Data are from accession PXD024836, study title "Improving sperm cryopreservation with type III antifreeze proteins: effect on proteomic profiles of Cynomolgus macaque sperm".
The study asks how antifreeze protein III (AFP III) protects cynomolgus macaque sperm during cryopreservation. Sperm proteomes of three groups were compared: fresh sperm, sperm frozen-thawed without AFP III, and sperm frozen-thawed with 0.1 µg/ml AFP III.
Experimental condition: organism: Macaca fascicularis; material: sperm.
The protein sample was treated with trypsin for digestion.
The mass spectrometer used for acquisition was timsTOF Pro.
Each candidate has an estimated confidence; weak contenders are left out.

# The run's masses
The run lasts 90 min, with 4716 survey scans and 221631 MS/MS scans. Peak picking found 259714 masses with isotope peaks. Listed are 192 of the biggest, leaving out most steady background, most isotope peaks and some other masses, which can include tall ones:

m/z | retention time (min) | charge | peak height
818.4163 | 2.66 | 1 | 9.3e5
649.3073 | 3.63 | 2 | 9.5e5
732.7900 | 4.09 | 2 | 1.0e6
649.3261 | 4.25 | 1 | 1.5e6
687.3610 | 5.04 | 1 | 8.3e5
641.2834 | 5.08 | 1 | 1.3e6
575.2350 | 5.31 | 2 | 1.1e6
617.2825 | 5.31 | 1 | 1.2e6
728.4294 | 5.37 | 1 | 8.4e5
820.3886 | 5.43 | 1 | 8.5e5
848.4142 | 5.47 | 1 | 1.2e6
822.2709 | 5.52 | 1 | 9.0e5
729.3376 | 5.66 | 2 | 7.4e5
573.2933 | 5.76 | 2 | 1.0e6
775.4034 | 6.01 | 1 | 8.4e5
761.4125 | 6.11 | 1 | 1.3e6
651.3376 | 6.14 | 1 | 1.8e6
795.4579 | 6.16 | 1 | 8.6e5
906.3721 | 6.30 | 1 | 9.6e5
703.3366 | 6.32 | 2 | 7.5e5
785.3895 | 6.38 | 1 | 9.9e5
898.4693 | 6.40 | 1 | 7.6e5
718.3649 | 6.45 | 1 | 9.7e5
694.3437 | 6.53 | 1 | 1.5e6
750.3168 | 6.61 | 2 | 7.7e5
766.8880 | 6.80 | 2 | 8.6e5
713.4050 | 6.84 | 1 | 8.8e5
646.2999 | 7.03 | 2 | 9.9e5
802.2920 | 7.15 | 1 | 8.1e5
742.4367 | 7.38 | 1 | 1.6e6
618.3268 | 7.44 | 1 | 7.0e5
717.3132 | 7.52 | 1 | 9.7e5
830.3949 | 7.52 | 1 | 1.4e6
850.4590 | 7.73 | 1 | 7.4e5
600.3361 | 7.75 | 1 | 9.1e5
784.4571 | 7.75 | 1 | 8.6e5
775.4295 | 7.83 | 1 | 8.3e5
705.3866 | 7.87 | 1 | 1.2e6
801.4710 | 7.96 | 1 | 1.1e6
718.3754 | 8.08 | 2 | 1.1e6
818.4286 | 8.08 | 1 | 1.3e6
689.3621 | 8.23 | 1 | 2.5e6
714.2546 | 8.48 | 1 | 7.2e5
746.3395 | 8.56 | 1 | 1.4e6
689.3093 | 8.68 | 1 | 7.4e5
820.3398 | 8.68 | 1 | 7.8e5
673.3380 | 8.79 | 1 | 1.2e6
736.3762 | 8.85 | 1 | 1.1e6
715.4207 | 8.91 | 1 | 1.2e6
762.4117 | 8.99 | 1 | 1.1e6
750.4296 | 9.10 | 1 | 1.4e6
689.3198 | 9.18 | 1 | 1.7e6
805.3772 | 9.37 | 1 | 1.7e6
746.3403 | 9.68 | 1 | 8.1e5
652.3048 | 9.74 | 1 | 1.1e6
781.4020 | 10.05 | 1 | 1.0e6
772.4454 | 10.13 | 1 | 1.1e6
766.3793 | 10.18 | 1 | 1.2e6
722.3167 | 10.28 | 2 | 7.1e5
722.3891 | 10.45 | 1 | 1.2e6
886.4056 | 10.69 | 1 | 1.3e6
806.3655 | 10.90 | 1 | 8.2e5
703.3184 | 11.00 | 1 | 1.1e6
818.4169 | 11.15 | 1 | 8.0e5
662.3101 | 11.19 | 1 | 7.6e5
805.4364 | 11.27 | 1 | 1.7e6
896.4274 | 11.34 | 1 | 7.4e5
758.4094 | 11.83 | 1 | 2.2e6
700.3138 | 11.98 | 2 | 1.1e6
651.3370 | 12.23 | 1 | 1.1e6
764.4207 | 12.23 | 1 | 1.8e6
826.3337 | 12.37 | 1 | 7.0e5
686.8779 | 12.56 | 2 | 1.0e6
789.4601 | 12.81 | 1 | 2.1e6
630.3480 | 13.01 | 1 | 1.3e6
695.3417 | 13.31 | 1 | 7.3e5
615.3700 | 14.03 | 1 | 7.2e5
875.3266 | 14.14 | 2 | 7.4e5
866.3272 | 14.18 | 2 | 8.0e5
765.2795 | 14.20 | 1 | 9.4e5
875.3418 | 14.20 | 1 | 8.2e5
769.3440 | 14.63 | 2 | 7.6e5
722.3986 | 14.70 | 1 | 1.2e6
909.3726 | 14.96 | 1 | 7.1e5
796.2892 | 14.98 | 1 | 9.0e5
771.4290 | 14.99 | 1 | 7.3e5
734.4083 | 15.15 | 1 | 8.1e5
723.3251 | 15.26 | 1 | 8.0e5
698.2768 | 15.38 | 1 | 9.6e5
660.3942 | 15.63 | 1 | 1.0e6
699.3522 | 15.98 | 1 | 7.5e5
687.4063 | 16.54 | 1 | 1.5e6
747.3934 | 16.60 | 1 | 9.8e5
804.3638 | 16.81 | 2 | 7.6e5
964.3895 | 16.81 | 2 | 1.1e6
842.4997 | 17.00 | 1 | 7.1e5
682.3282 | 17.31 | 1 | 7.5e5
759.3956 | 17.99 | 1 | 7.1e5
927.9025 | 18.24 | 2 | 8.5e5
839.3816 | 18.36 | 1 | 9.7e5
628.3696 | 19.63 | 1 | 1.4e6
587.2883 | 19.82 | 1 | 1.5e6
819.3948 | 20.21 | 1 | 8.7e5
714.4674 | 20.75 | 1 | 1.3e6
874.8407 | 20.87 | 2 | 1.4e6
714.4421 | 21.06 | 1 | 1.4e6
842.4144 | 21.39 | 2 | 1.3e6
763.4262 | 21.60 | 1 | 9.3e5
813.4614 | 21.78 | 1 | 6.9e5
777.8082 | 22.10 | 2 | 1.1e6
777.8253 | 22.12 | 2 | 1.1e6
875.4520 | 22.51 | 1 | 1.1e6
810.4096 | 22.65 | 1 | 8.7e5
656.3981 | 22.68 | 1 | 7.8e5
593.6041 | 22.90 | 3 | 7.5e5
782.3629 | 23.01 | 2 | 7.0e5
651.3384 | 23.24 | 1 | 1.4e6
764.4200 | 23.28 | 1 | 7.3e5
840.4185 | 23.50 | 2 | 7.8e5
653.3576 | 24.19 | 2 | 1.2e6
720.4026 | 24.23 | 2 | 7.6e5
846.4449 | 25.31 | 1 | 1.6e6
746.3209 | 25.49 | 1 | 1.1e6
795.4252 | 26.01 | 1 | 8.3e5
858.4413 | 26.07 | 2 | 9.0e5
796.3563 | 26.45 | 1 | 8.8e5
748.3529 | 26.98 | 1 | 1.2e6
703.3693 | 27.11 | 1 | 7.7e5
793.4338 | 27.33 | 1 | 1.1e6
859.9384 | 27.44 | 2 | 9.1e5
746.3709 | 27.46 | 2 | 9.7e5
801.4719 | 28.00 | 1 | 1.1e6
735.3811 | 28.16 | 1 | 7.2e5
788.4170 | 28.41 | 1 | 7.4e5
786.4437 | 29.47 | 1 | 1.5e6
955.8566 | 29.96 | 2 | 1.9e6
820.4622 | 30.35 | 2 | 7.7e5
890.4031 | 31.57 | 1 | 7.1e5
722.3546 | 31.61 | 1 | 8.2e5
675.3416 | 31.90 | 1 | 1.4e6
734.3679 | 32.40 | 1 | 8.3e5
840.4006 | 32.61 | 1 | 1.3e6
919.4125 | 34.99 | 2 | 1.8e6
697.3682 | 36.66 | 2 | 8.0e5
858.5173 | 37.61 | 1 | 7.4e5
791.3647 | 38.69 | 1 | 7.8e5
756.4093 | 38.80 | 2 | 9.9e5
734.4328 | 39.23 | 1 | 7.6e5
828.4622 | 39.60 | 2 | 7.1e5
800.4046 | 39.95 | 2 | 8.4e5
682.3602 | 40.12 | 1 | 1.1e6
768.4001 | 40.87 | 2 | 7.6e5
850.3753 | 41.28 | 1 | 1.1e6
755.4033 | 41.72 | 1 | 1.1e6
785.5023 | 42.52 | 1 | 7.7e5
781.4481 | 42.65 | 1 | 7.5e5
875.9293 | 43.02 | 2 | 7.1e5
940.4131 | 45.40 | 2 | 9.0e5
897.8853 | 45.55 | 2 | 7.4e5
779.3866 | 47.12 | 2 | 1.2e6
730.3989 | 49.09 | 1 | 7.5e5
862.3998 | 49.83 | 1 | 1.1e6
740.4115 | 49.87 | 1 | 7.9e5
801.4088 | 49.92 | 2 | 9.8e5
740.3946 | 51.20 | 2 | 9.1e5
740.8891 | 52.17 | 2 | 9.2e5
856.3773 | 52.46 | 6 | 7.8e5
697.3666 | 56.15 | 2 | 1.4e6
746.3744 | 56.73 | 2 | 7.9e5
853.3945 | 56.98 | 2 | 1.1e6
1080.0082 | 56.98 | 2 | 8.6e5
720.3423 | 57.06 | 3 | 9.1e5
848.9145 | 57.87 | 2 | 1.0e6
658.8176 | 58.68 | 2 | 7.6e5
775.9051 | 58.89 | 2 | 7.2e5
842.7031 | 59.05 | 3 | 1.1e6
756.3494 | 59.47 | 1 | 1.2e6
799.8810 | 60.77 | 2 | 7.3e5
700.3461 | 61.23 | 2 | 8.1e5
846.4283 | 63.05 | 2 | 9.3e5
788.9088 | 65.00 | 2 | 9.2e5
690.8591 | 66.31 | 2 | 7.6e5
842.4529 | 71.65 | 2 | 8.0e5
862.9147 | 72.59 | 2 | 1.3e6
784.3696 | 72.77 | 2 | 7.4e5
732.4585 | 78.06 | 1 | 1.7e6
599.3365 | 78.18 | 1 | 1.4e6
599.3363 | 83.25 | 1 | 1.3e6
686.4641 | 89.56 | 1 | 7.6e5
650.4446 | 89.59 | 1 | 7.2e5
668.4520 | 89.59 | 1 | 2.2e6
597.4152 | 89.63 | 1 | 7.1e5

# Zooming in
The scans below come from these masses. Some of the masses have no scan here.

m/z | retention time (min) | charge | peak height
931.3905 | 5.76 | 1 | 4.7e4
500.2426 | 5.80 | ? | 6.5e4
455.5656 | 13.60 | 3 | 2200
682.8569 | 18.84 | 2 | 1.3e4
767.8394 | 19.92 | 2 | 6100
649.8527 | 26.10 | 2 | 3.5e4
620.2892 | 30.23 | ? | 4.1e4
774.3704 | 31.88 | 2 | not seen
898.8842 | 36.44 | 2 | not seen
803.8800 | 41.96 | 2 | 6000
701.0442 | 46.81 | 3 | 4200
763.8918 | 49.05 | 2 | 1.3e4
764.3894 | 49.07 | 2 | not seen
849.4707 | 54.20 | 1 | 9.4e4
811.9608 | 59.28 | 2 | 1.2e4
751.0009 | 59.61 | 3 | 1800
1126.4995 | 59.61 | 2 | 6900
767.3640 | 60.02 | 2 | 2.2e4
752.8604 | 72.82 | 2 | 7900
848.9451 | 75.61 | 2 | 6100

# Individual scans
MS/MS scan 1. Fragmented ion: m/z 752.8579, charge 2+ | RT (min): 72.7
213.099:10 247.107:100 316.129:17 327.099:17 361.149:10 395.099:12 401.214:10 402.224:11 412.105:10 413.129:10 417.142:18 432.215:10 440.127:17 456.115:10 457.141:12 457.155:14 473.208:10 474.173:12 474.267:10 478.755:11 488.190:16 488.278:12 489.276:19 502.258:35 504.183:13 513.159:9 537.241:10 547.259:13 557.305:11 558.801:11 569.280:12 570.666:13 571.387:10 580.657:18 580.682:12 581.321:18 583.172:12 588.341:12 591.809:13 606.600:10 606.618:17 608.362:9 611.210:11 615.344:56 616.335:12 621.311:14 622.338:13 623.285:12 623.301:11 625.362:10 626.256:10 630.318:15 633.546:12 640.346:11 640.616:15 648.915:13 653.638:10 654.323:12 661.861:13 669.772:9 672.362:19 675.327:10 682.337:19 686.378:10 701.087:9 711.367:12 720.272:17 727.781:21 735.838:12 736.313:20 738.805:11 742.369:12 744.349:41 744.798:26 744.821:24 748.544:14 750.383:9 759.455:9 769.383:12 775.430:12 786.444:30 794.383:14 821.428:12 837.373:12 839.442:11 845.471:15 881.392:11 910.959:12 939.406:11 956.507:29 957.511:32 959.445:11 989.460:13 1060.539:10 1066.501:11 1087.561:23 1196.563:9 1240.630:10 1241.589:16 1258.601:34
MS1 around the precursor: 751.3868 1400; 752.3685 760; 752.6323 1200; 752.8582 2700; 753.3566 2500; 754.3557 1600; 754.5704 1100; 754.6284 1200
ID: TPVGFIGLGNMGNPM
Assignment confidence: 99%
Lower-ranked matches: none found
Fragment ions:
247.107: y2
361.149: y3
401.214: PVGF internal
474.267: a5
502.258: b5
615.344: b6
672.362: b7
720.272: y7
744.349: p-17^2
956.507: b10
957.511: b10 isotope
1241.589: b13-17
1258.601: b13

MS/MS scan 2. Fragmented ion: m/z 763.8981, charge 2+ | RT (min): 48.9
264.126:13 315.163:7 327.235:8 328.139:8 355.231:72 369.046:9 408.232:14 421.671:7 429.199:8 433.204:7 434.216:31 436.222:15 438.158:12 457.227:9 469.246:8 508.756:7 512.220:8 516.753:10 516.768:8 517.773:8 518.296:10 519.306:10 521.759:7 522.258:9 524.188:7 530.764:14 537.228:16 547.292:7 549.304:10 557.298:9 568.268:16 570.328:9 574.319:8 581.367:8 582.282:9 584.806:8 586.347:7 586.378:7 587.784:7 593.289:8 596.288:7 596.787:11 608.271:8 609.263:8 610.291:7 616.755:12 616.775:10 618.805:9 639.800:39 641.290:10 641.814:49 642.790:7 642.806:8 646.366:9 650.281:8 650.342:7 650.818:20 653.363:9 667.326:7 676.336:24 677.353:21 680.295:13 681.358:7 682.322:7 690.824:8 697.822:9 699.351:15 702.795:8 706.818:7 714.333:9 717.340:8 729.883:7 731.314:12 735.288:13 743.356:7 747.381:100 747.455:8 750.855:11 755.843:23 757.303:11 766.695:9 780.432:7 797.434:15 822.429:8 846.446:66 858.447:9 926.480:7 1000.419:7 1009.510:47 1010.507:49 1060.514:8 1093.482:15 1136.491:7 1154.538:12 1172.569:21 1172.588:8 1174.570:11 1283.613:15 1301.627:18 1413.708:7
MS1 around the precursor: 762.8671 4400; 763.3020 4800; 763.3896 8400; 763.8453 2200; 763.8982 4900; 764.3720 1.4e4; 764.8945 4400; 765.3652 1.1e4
ID: ILQYYVAELDATK
Assignment confidence: 99%
Lower-ranked matches: none found
Fragment ions:
327.235: a3
355.231: b3
434.216: y4
518.296: b4
547.292: y5
568.268: LQYY internal
641.814: y11-18^2
650.818: y11^2
653.363: a5
676.336: y6
681.358: b5
747.381: y7
780.432: b6
846.446: y8
1009.510: y9
1010.507: y9 isotope
1172.588: y10
1283.613: y11-17
1413.708: y12

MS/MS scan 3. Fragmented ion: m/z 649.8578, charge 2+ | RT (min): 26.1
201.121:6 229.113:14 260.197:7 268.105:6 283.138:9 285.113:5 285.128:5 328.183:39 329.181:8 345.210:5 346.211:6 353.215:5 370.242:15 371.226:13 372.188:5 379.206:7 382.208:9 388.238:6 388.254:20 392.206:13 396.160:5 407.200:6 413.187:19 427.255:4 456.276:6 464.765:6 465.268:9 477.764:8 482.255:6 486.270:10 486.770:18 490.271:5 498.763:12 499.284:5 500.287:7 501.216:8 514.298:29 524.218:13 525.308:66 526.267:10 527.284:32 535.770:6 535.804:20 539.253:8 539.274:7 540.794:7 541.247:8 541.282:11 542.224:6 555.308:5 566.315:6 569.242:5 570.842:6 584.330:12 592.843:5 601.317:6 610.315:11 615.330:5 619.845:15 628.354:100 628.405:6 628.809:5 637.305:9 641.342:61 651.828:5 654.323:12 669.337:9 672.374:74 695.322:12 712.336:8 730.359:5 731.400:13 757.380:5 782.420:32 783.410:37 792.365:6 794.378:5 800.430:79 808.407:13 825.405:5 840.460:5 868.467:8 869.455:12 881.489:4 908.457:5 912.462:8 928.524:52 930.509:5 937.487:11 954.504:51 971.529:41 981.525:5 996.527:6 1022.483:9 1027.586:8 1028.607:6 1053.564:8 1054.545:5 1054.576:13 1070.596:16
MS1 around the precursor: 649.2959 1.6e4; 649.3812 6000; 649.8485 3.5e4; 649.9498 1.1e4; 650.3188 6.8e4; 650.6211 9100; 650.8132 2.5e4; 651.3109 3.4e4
ID: DLVK[Carbamyl]QFHQIK
Assignment confidence: 90%
Lower-ranked matches: none found
Fragment ions:
201.121: a2
229.113: b2
260.197: y2
328.183: b3
370.242: y3-18
371.226: y3-17
379.206: HQI internal
388.254: y3
392.206: y6-17^2
413.187: QFH internal
482.255: b4-17
486.270: y7^2
499.284: b4
525.308: y4
526.267: FHQI internal
527.284: y8-17^2
535.804: y8^2
541.247: QFHQ internal
610.315: b5-17
641.342: p-17^2
672.374: y5
757.380: b6-17
783.410: y6-17
800.430: y6
954.504: y7-17
971.529: y7
1022.483: b8-17
1053.564: y8-17
1070.596: y8

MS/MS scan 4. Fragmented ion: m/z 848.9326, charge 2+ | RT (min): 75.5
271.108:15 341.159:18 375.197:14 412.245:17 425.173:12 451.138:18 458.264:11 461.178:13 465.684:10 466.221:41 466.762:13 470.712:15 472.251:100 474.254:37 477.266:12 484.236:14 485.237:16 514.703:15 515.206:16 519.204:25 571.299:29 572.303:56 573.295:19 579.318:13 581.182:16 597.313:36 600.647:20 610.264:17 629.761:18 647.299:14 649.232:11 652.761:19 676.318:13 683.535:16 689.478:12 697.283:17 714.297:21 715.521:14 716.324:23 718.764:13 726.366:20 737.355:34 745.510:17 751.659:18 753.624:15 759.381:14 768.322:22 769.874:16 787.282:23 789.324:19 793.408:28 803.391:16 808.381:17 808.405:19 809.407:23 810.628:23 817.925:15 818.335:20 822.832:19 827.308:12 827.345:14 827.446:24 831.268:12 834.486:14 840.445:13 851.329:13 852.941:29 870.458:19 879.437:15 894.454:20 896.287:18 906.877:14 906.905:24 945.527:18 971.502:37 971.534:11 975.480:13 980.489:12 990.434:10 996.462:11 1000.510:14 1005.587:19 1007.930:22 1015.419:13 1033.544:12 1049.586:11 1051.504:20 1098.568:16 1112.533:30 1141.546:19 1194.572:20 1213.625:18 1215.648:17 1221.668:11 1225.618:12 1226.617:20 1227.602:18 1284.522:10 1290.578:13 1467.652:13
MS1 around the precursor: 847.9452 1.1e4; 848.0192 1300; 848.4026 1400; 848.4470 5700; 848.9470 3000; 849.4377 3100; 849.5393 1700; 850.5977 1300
ID: PGDTILETGEVIPPMK
Assignment confidence: 75%
Lower-ranked matches: anything else - 25%
Fragment ions:
375.197: y3
466.221: b5-18
472.251: y4
477.266: y9-18^2
484.236: b5
579.318: b6-18
597.313: b6
726.366: b7
809.407: b8-18
840.445: p-17^2
870.458: y8
971.534: y9
1112.533: b11
1213.625: y11
1225.618: b12

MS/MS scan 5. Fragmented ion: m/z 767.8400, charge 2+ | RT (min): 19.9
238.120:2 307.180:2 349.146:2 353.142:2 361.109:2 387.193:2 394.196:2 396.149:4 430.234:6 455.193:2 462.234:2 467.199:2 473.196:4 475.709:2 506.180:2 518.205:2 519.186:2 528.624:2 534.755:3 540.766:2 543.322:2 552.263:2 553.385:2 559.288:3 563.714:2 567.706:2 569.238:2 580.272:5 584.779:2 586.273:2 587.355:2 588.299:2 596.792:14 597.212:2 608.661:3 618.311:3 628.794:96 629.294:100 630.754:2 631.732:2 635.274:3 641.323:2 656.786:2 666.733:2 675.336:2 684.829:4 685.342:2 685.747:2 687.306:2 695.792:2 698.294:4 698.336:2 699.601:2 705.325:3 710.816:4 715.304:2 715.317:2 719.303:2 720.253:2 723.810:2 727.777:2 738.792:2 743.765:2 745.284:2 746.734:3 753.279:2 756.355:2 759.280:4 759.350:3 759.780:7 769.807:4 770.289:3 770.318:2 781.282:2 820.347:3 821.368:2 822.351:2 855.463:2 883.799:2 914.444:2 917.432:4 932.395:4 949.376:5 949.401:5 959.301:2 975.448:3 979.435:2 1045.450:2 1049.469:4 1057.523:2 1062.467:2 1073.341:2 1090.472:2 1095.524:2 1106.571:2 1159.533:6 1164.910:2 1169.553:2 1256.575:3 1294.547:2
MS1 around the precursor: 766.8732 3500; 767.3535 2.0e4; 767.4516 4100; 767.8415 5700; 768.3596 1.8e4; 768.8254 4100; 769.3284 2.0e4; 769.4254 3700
ID: YDPPLEDGAM[Oxidation]PSAR
Assignment confidence: 99%
Lower-ranked matches: none found
Fragment ions:
430.234: y4
455.193: b4-18
473.196: b4
580.272: y11^2
586.273: b5
596.792: y12-64^2
628.794: y12^2
629.294: y12^2 isotope
641.323: y7-64
687.306: y7-18
705.325: y7
715.317: b6
756.355: y8-64
820.347: y8
949.401: y9
1045.450: y10-17
1062.467: y10
1095.524: y11-64
1159.533: y11
1256.575: y12

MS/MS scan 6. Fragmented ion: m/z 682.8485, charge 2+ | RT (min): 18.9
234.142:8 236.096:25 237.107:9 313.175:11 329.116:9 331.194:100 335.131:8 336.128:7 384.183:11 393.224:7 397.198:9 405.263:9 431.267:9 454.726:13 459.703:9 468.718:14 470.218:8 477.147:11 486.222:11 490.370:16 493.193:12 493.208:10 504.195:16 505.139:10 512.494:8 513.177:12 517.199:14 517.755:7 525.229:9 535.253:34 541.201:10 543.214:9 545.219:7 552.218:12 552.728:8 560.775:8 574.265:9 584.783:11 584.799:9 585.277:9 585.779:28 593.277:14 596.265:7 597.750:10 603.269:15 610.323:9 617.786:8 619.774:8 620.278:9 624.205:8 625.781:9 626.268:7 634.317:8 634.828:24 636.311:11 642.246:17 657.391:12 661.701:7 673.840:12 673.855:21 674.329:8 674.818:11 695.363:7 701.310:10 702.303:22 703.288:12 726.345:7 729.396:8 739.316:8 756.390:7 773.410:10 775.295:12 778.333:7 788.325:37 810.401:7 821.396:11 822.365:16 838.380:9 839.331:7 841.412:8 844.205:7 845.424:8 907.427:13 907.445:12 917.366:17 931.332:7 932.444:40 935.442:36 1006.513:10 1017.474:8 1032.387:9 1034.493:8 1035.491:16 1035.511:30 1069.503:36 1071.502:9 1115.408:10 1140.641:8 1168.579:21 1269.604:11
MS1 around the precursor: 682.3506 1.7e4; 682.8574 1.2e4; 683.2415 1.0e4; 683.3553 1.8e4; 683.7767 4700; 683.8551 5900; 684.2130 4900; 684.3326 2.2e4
ID: PVVHC[Carbamidomethyl]DINVPSK
Assignment confidence: 99%
Lower-ranked matches: none found
Fragment ions:
234.142: y2
331.194: y3
459.703: b8-17^2
517.755: b9^2
535.253: y9^2
584.799: y10^2
593.277: b5
634.317: y11^2
657.391: y6
673.855: p-18^2
674.329: p-17^2
821.396: b7
907.445: a8
932.444: y8
935.442: b8
1006.513: a9
1017.474: b9-17
1034.493: b9
1069.503: y9
1168.579: y10

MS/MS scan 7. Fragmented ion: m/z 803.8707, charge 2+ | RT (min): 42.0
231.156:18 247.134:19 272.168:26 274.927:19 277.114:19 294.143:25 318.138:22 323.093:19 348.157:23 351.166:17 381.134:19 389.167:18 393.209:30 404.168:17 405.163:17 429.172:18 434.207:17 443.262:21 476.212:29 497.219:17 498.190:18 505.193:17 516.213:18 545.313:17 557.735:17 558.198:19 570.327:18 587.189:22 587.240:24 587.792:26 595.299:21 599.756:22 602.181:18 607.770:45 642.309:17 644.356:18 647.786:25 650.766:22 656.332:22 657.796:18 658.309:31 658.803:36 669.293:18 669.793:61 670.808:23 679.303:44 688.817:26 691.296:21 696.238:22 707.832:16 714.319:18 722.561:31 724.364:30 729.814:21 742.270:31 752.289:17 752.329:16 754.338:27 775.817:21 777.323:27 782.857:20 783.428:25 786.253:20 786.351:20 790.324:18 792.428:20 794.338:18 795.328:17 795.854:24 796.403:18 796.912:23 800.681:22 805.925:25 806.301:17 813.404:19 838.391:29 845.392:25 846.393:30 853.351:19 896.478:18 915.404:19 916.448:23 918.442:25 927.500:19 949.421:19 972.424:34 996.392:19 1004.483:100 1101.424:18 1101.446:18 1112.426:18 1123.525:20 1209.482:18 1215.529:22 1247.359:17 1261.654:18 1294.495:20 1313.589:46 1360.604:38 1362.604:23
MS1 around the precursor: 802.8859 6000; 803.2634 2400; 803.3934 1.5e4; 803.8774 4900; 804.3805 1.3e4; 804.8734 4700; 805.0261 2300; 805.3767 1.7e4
ID: VFNDQSASDHIVQF
Assignment confidence: 70%
Lower-ranked matches: anything else - 30%
Fragment ions:
277.114: y2-17
294.143: y2
393.209: y3
476.212: b4
587.240: b5-17
607.770: b11^2
691.296: b6
754.338: y13^2
845.392: y7
916.448: y8
1101.446: b10
1313.589: b12
1360.604: y12

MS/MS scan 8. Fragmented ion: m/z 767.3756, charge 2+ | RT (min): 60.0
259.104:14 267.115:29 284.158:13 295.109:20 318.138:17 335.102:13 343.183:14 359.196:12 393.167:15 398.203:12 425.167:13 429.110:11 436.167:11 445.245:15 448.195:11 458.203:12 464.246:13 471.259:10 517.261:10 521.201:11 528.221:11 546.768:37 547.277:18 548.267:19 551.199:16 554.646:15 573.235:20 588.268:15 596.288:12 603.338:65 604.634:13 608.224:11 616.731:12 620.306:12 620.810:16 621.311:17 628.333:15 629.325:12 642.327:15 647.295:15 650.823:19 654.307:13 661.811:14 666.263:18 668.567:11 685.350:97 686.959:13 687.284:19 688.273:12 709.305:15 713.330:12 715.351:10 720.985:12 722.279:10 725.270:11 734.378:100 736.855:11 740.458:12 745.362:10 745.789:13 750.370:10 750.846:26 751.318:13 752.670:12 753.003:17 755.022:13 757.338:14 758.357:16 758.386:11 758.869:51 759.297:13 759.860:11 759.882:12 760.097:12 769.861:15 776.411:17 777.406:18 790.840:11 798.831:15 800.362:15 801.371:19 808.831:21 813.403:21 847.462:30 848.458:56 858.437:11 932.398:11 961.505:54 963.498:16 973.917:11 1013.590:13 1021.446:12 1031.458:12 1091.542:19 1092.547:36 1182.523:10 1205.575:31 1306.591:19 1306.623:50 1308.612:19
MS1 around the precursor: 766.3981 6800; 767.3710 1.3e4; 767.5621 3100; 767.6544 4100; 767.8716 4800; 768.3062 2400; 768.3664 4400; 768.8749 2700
ID: NLTDENIMSVLER
Assignment confidence: 99%
Lower-ranked matches: none found
Fragment ions:
573.235: b5
603.338: y5
687.284: b6
734.378: y6
758.357: p-18^2
758.869: p-17^2
800.362: b7
847.462: y7
961.505: y8
1205.575: y10
1306.623: y11

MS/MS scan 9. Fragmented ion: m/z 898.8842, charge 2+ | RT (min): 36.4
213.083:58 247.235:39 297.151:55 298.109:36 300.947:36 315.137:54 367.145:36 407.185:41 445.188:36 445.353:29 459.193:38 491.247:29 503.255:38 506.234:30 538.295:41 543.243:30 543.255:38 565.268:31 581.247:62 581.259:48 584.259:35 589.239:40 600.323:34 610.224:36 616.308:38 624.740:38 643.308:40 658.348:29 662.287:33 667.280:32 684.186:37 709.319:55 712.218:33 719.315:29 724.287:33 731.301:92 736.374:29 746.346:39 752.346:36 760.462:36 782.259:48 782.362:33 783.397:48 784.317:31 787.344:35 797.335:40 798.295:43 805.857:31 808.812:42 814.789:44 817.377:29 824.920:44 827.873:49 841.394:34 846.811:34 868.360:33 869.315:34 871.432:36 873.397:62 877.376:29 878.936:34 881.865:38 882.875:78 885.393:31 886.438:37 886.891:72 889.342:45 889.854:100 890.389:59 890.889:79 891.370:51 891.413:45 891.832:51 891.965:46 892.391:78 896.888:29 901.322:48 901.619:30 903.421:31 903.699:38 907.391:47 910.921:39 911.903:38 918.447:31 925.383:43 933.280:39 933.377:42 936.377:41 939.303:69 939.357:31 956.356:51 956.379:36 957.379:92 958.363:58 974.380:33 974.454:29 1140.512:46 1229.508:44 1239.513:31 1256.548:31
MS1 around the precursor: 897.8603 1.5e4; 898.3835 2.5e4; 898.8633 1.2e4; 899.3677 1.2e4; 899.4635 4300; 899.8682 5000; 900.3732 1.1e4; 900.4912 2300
ID: not identified

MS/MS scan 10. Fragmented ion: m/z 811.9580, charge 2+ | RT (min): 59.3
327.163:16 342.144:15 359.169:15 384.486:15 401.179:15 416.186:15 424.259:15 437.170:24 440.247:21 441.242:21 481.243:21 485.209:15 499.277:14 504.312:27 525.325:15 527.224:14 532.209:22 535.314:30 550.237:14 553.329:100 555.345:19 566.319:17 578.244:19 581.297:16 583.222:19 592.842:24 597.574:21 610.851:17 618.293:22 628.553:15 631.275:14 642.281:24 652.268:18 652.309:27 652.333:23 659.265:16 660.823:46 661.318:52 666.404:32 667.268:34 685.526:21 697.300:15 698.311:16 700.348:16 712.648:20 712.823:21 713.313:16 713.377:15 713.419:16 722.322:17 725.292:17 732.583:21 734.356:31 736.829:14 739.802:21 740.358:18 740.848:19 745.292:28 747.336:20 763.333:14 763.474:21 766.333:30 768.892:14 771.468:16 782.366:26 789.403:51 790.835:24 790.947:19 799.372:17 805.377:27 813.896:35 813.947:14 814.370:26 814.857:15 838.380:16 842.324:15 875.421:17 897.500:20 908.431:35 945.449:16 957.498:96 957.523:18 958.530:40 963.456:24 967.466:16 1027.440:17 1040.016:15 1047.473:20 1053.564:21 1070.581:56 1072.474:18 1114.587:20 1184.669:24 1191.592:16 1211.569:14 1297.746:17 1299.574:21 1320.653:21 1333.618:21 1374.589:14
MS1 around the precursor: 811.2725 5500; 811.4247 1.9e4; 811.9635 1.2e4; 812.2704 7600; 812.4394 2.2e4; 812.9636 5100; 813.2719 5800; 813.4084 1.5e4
ID: TPQLIIPNQNPFLK
Assignment confidence: 80%
Lower-ranked matches: anything else - 20%
Fragment ions:
327.163: b3
440.247: b4
504.312: y4
535.314: b5-18
553.329: b5
666.404: b6
763.474: b7
957.523: y8
1053.564: y9-17
1070.581: y9

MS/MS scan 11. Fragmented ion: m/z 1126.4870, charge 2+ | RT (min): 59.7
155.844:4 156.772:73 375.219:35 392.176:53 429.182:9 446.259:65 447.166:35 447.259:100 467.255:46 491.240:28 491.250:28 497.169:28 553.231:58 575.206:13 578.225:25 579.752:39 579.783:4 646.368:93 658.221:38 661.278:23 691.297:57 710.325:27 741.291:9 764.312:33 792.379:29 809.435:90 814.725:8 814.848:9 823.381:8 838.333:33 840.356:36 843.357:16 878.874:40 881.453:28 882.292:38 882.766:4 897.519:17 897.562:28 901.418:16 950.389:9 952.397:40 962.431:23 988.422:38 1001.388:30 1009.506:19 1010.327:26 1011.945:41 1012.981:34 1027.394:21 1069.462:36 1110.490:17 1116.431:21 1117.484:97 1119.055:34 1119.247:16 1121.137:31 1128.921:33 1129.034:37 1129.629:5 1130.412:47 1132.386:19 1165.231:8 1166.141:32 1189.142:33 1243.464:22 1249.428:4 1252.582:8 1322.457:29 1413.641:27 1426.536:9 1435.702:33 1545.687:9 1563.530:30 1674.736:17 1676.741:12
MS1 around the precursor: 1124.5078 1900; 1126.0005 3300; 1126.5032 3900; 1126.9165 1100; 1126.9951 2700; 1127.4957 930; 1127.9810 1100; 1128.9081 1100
ID: LDYVSMMC[Carbamidomethyl]NEQ[Deamidated]AYSLAVEK
Assignment confidence: 35%
Lower-ranked matches: LDYVSMMC[Carbamidomethyl]NEQ[Deamidated]AYSIAVEK - 35%; anything else - 30%
I/L variants: identical fragment masses.
Fragment ions for the leading candidate:
375.219: y3
392.176: b3
446.259: y4
491.250: b4
646.368: y6
691.297: b6-18
809.435: y7
840.356: b7
1009.506: y9
1117.484: p-18^2
1243.464: b10
1252.582: y11
1426.536: b12-17

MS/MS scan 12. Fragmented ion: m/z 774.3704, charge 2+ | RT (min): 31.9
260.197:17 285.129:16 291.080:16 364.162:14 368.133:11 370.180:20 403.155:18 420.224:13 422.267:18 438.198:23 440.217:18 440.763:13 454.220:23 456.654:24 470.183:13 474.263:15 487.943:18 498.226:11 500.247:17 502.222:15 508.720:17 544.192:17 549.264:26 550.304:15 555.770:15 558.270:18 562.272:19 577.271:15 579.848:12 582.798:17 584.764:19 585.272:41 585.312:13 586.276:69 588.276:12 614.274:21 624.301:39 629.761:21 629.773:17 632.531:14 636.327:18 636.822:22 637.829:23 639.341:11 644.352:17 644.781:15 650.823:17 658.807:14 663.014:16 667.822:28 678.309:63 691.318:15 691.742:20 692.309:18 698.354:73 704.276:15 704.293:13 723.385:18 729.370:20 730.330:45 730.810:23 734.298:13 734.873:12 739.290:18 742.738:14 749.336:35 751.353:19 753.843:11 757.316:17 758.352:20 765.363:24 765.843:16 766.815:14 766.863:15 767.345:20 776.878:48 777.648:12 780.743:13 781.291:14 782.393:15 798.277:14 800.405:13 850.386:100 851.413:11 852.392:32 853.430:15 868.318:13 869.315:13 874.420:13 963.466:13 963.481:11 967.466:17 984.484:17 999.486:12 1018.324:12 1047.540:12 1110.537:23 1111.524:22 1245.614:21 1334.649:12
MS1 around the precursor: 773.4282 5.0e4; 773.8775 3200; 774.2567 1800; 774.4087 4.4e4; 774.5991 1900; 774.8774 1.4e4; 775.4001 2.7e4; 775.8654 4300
ID: VNSHFITAEEC[Carbamidomethyl]LK
Assignment confidence: 99%
Lower-ranked matches: none found
Fragment ions:
260.197: y2
420.224: y3
438.198: b4
500.247: b9^2
549.264: y4
555.770: y9^2
585.272: b5
624.301: y10^2
644.781: b11^2
658.807: y11-18^2
667.822: y11^2
678.309: y5
692.309: b12-18^2
698.354: b6
749.336: y6
765.363: p-18^2
782.393: b7-17
850.386: y7
853.430: b8-17
963.481: y8
999.486: b9
1110.537: y9
1111.524: b10-17
1334.649: y11

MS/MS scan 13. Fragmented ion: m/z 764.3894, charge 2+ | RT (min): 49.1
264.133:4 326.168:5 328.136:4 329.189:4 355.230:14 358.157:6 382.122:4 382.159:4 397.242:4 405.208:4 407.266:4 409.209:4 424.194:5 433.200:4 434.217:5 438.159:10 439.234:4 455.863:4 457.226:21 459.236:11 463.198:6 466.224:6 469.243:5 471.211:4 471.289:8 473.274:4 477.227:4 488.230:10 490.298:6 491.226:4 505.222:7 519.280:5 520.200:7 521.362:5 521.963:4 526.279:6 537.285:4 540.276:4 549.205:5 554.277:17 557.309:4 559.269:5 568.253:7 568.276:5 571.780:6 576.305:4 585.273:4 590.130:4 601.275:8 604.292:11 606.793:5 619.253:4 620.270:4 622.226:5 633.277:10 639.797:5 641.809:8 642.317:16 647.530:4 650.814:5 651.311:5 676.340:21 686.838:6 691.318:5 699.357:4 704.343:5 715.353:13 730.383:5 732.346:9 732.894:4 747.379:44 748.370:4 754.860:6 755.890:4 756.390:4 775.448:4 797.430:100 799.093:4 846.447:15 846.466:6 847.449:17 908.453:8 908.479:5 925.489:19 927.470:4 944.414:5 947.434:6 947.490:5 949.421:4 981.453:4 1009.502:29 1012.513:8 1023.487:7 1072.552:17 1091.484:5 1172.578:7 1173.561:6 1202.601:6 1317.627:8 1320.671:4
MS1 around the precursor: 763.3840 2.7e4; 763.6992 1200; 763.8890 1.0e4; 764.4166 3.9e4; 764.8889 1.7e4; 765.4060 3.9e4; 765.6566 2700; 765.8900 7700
ID: ILQ[Deamidated]YYVAELDATK
Assignment confidence: 35%
Lower-ranked matches: ILQYYVAELDATK at M+1 - 25%; anything else - 40%
Deamidation and a 13C precursor both add about 1 Da.
Fragment ions for the leading candidate:
434.217: y4
519.280: b4
642.317: y11-18^2
651.311: y11^2
676.340: y6
699.357: y12-17^2
747.379: y7
755.890: p-17^2
756.390: p-17^2 isotope
846.466: y8
1009.502: y9
1172.578: y10

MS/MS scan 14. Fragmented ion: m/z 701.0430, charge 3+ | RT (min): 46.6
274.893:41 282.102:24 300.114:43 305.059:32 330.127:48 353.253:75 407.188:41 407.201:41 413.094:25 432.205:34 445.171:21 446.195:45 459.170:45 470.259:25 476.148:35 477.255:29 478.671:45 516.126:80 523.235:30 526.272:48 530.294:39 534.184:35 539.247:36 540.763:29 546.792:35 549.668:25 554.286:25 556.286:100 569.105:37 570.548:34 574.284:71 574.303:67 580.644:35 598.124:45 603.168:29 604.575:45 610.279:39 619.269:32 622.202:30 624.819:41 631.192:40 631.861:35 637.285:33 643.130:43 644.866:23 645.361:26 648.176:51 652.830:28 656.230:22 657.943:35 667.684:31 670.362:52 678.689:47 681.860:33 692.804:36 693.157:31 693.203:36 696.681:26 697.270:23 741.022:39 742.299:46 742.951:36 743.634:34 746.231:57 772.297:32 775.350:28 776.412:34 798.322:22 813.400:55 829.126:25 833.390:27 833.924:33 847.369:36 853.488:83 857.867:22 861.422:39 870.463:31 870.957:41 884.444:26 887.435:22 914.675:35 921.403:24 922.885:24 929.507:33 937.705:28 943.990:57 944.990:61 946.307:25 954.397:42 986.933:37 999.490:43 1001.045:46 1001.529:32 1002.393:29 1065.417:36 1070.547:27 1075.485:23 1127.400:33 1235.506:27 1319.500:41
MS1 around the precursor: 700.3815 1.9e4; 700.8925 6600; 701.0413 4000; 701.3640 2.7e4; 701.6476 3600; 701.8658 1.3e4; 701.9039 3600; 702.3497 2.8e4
ID: TLFGALHLHLGGAPEGPAGTGK
Assignment confidence: 90%
Lower-ranked matches: none found
Fragment ions:
407.201: y9^2
530.294: y6
556.286: y13^2
580.644: y19^3
624.819: y14^2
644.866: b13^2
813.400: y9
853.488: b8
870.463: b18^2
870.957: b18^2 isotope
884.444: y10
943.990: y20^2

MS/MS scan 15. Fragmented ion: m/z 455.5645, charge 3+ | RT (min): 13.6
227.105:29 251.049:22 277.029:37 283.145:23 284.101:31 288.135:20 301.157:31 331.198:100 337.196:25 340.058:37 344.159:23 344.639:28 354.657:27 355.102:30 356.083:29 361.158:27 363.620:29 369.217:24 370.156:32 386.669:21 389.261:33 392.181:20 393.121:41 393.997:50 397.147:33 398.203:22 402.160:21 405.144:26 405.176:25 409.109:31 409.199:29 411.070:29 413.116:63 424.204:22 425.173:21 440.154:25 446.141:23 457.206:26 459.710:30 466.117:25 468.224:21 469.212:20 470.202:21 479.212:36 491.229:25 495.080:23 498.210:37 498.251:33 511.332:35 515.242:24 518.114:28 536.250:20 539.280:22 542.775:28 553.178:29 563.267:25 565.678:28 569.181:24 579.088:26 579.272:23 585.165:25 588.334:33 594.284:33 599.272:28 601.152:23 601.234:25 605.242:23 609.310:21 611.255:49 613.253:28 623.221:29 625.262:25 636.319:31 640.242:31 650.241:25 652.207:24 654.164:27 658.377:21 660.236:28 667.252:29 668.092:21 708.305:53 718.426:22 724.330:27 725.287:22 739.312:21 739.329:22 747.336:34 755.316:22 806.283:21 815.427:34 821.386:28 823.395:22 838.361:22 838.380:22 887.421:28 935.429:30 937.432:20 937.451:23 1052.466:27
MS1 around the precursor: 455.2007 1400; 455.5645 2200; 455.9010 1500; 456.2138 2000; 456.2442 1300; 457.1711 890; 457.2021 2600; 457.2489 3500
ID: no peptide assigned

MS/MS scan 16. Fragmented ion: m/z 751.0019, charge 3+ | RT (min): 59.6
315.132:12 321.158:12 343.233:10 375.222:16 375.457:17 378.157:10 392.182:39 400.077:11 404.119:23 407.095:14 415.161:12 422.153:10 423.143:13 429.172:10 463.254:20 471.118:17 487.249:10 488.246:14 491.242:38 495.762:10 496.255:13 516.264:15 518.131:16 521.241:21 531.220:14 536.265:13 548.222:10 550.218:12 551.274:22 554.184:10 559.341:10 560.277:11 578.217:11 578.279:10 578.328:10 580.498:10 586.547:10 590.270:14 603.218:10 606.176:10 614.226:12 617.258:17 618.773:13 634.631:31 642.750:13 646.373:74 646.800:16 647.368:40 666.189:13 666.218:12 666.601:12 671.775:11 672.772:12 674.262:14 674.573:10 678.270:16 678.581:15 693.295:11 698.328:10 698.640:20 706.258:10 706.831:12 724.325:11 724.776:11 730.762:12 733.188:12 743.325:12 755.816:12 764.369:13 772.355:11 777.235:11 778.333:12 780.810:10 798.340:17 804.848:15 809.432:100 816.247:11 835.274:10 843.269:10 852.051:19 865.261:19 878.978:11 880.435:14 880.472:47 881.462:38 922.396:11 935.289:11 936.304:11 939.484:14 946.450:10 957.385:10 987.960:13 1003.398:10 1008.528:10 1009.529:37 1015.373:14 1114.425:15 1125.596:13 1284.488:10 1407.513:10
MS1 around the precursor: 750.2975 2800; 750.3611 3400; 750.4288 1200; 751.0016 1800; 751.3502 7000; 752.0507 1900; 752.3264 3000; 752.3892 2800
ID: LDYVSMMC[Carbamidomethyl]NEQAYSLAVEK
Assignment confidence: 65%
Lower-ranked matches: LDYVSMMC[Carbamidomethyl]NEQAYSIAVEK - 35%
I/L variants: identical fragment masses.
Fragment ions for the leading candidate:
375.222: y3
392.182: b3
404.119: C[Carbamidomethyl]NE internal
463.254: a4
491.242: b4
495.762: y9-18^2
496.255: y9-17^2
559.341: y5
578.279: b5
646.373: y6
809.432: y7
880.472: y8
1008.528: y9
1114.425: b9

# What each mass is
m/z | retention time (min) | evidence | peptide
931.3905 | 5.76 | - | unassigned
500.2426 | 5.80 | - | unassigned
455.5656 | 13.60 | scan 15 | unassigned
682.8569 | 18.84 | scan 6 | PVVHC[Carbamidomethyl]DINVPSK
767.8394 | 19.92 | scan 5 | YDPPLEDGAM[Oxidation]PSAR
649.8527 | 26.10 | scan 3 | DLVK[Carbamyl]QFHQIK
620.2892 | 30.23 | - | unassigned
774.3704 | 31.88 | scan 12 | VNSHFITAEEC[Carbamidomethyl]LK
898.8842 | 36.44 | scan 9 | unassigned
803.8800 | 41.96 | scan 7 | VFNDQSASDHIVQF (uncertain)
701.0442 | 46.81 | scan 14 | TLFGALHLHLGGAPEGPAGTGK
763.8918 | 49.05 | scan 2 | ILQYYVAELDATK
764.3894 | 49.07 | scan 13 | ILQ[Deamidated]YYVAELDATK (only a guess)
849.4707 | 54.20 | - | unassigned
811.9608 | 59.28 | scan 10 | TPQLIIPNQNPFLK (uncertain)
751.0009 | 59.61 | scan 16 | LDYVSMMC[Carbamidomethyl]NEQAYSLAVEK (I or L uncertain)
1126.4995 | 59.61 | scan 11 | LDYVSMMC[Carbamidomethyl]NEQ[Deamidated]AYSLAVEK (only a guess)
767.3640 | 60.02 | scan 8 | NLTDENIMSVLER
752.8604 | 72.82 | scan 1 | TPVGFIGLGNMGNPM
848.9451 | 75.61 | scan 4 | PGDTILETGEVIPPMK (uncertain)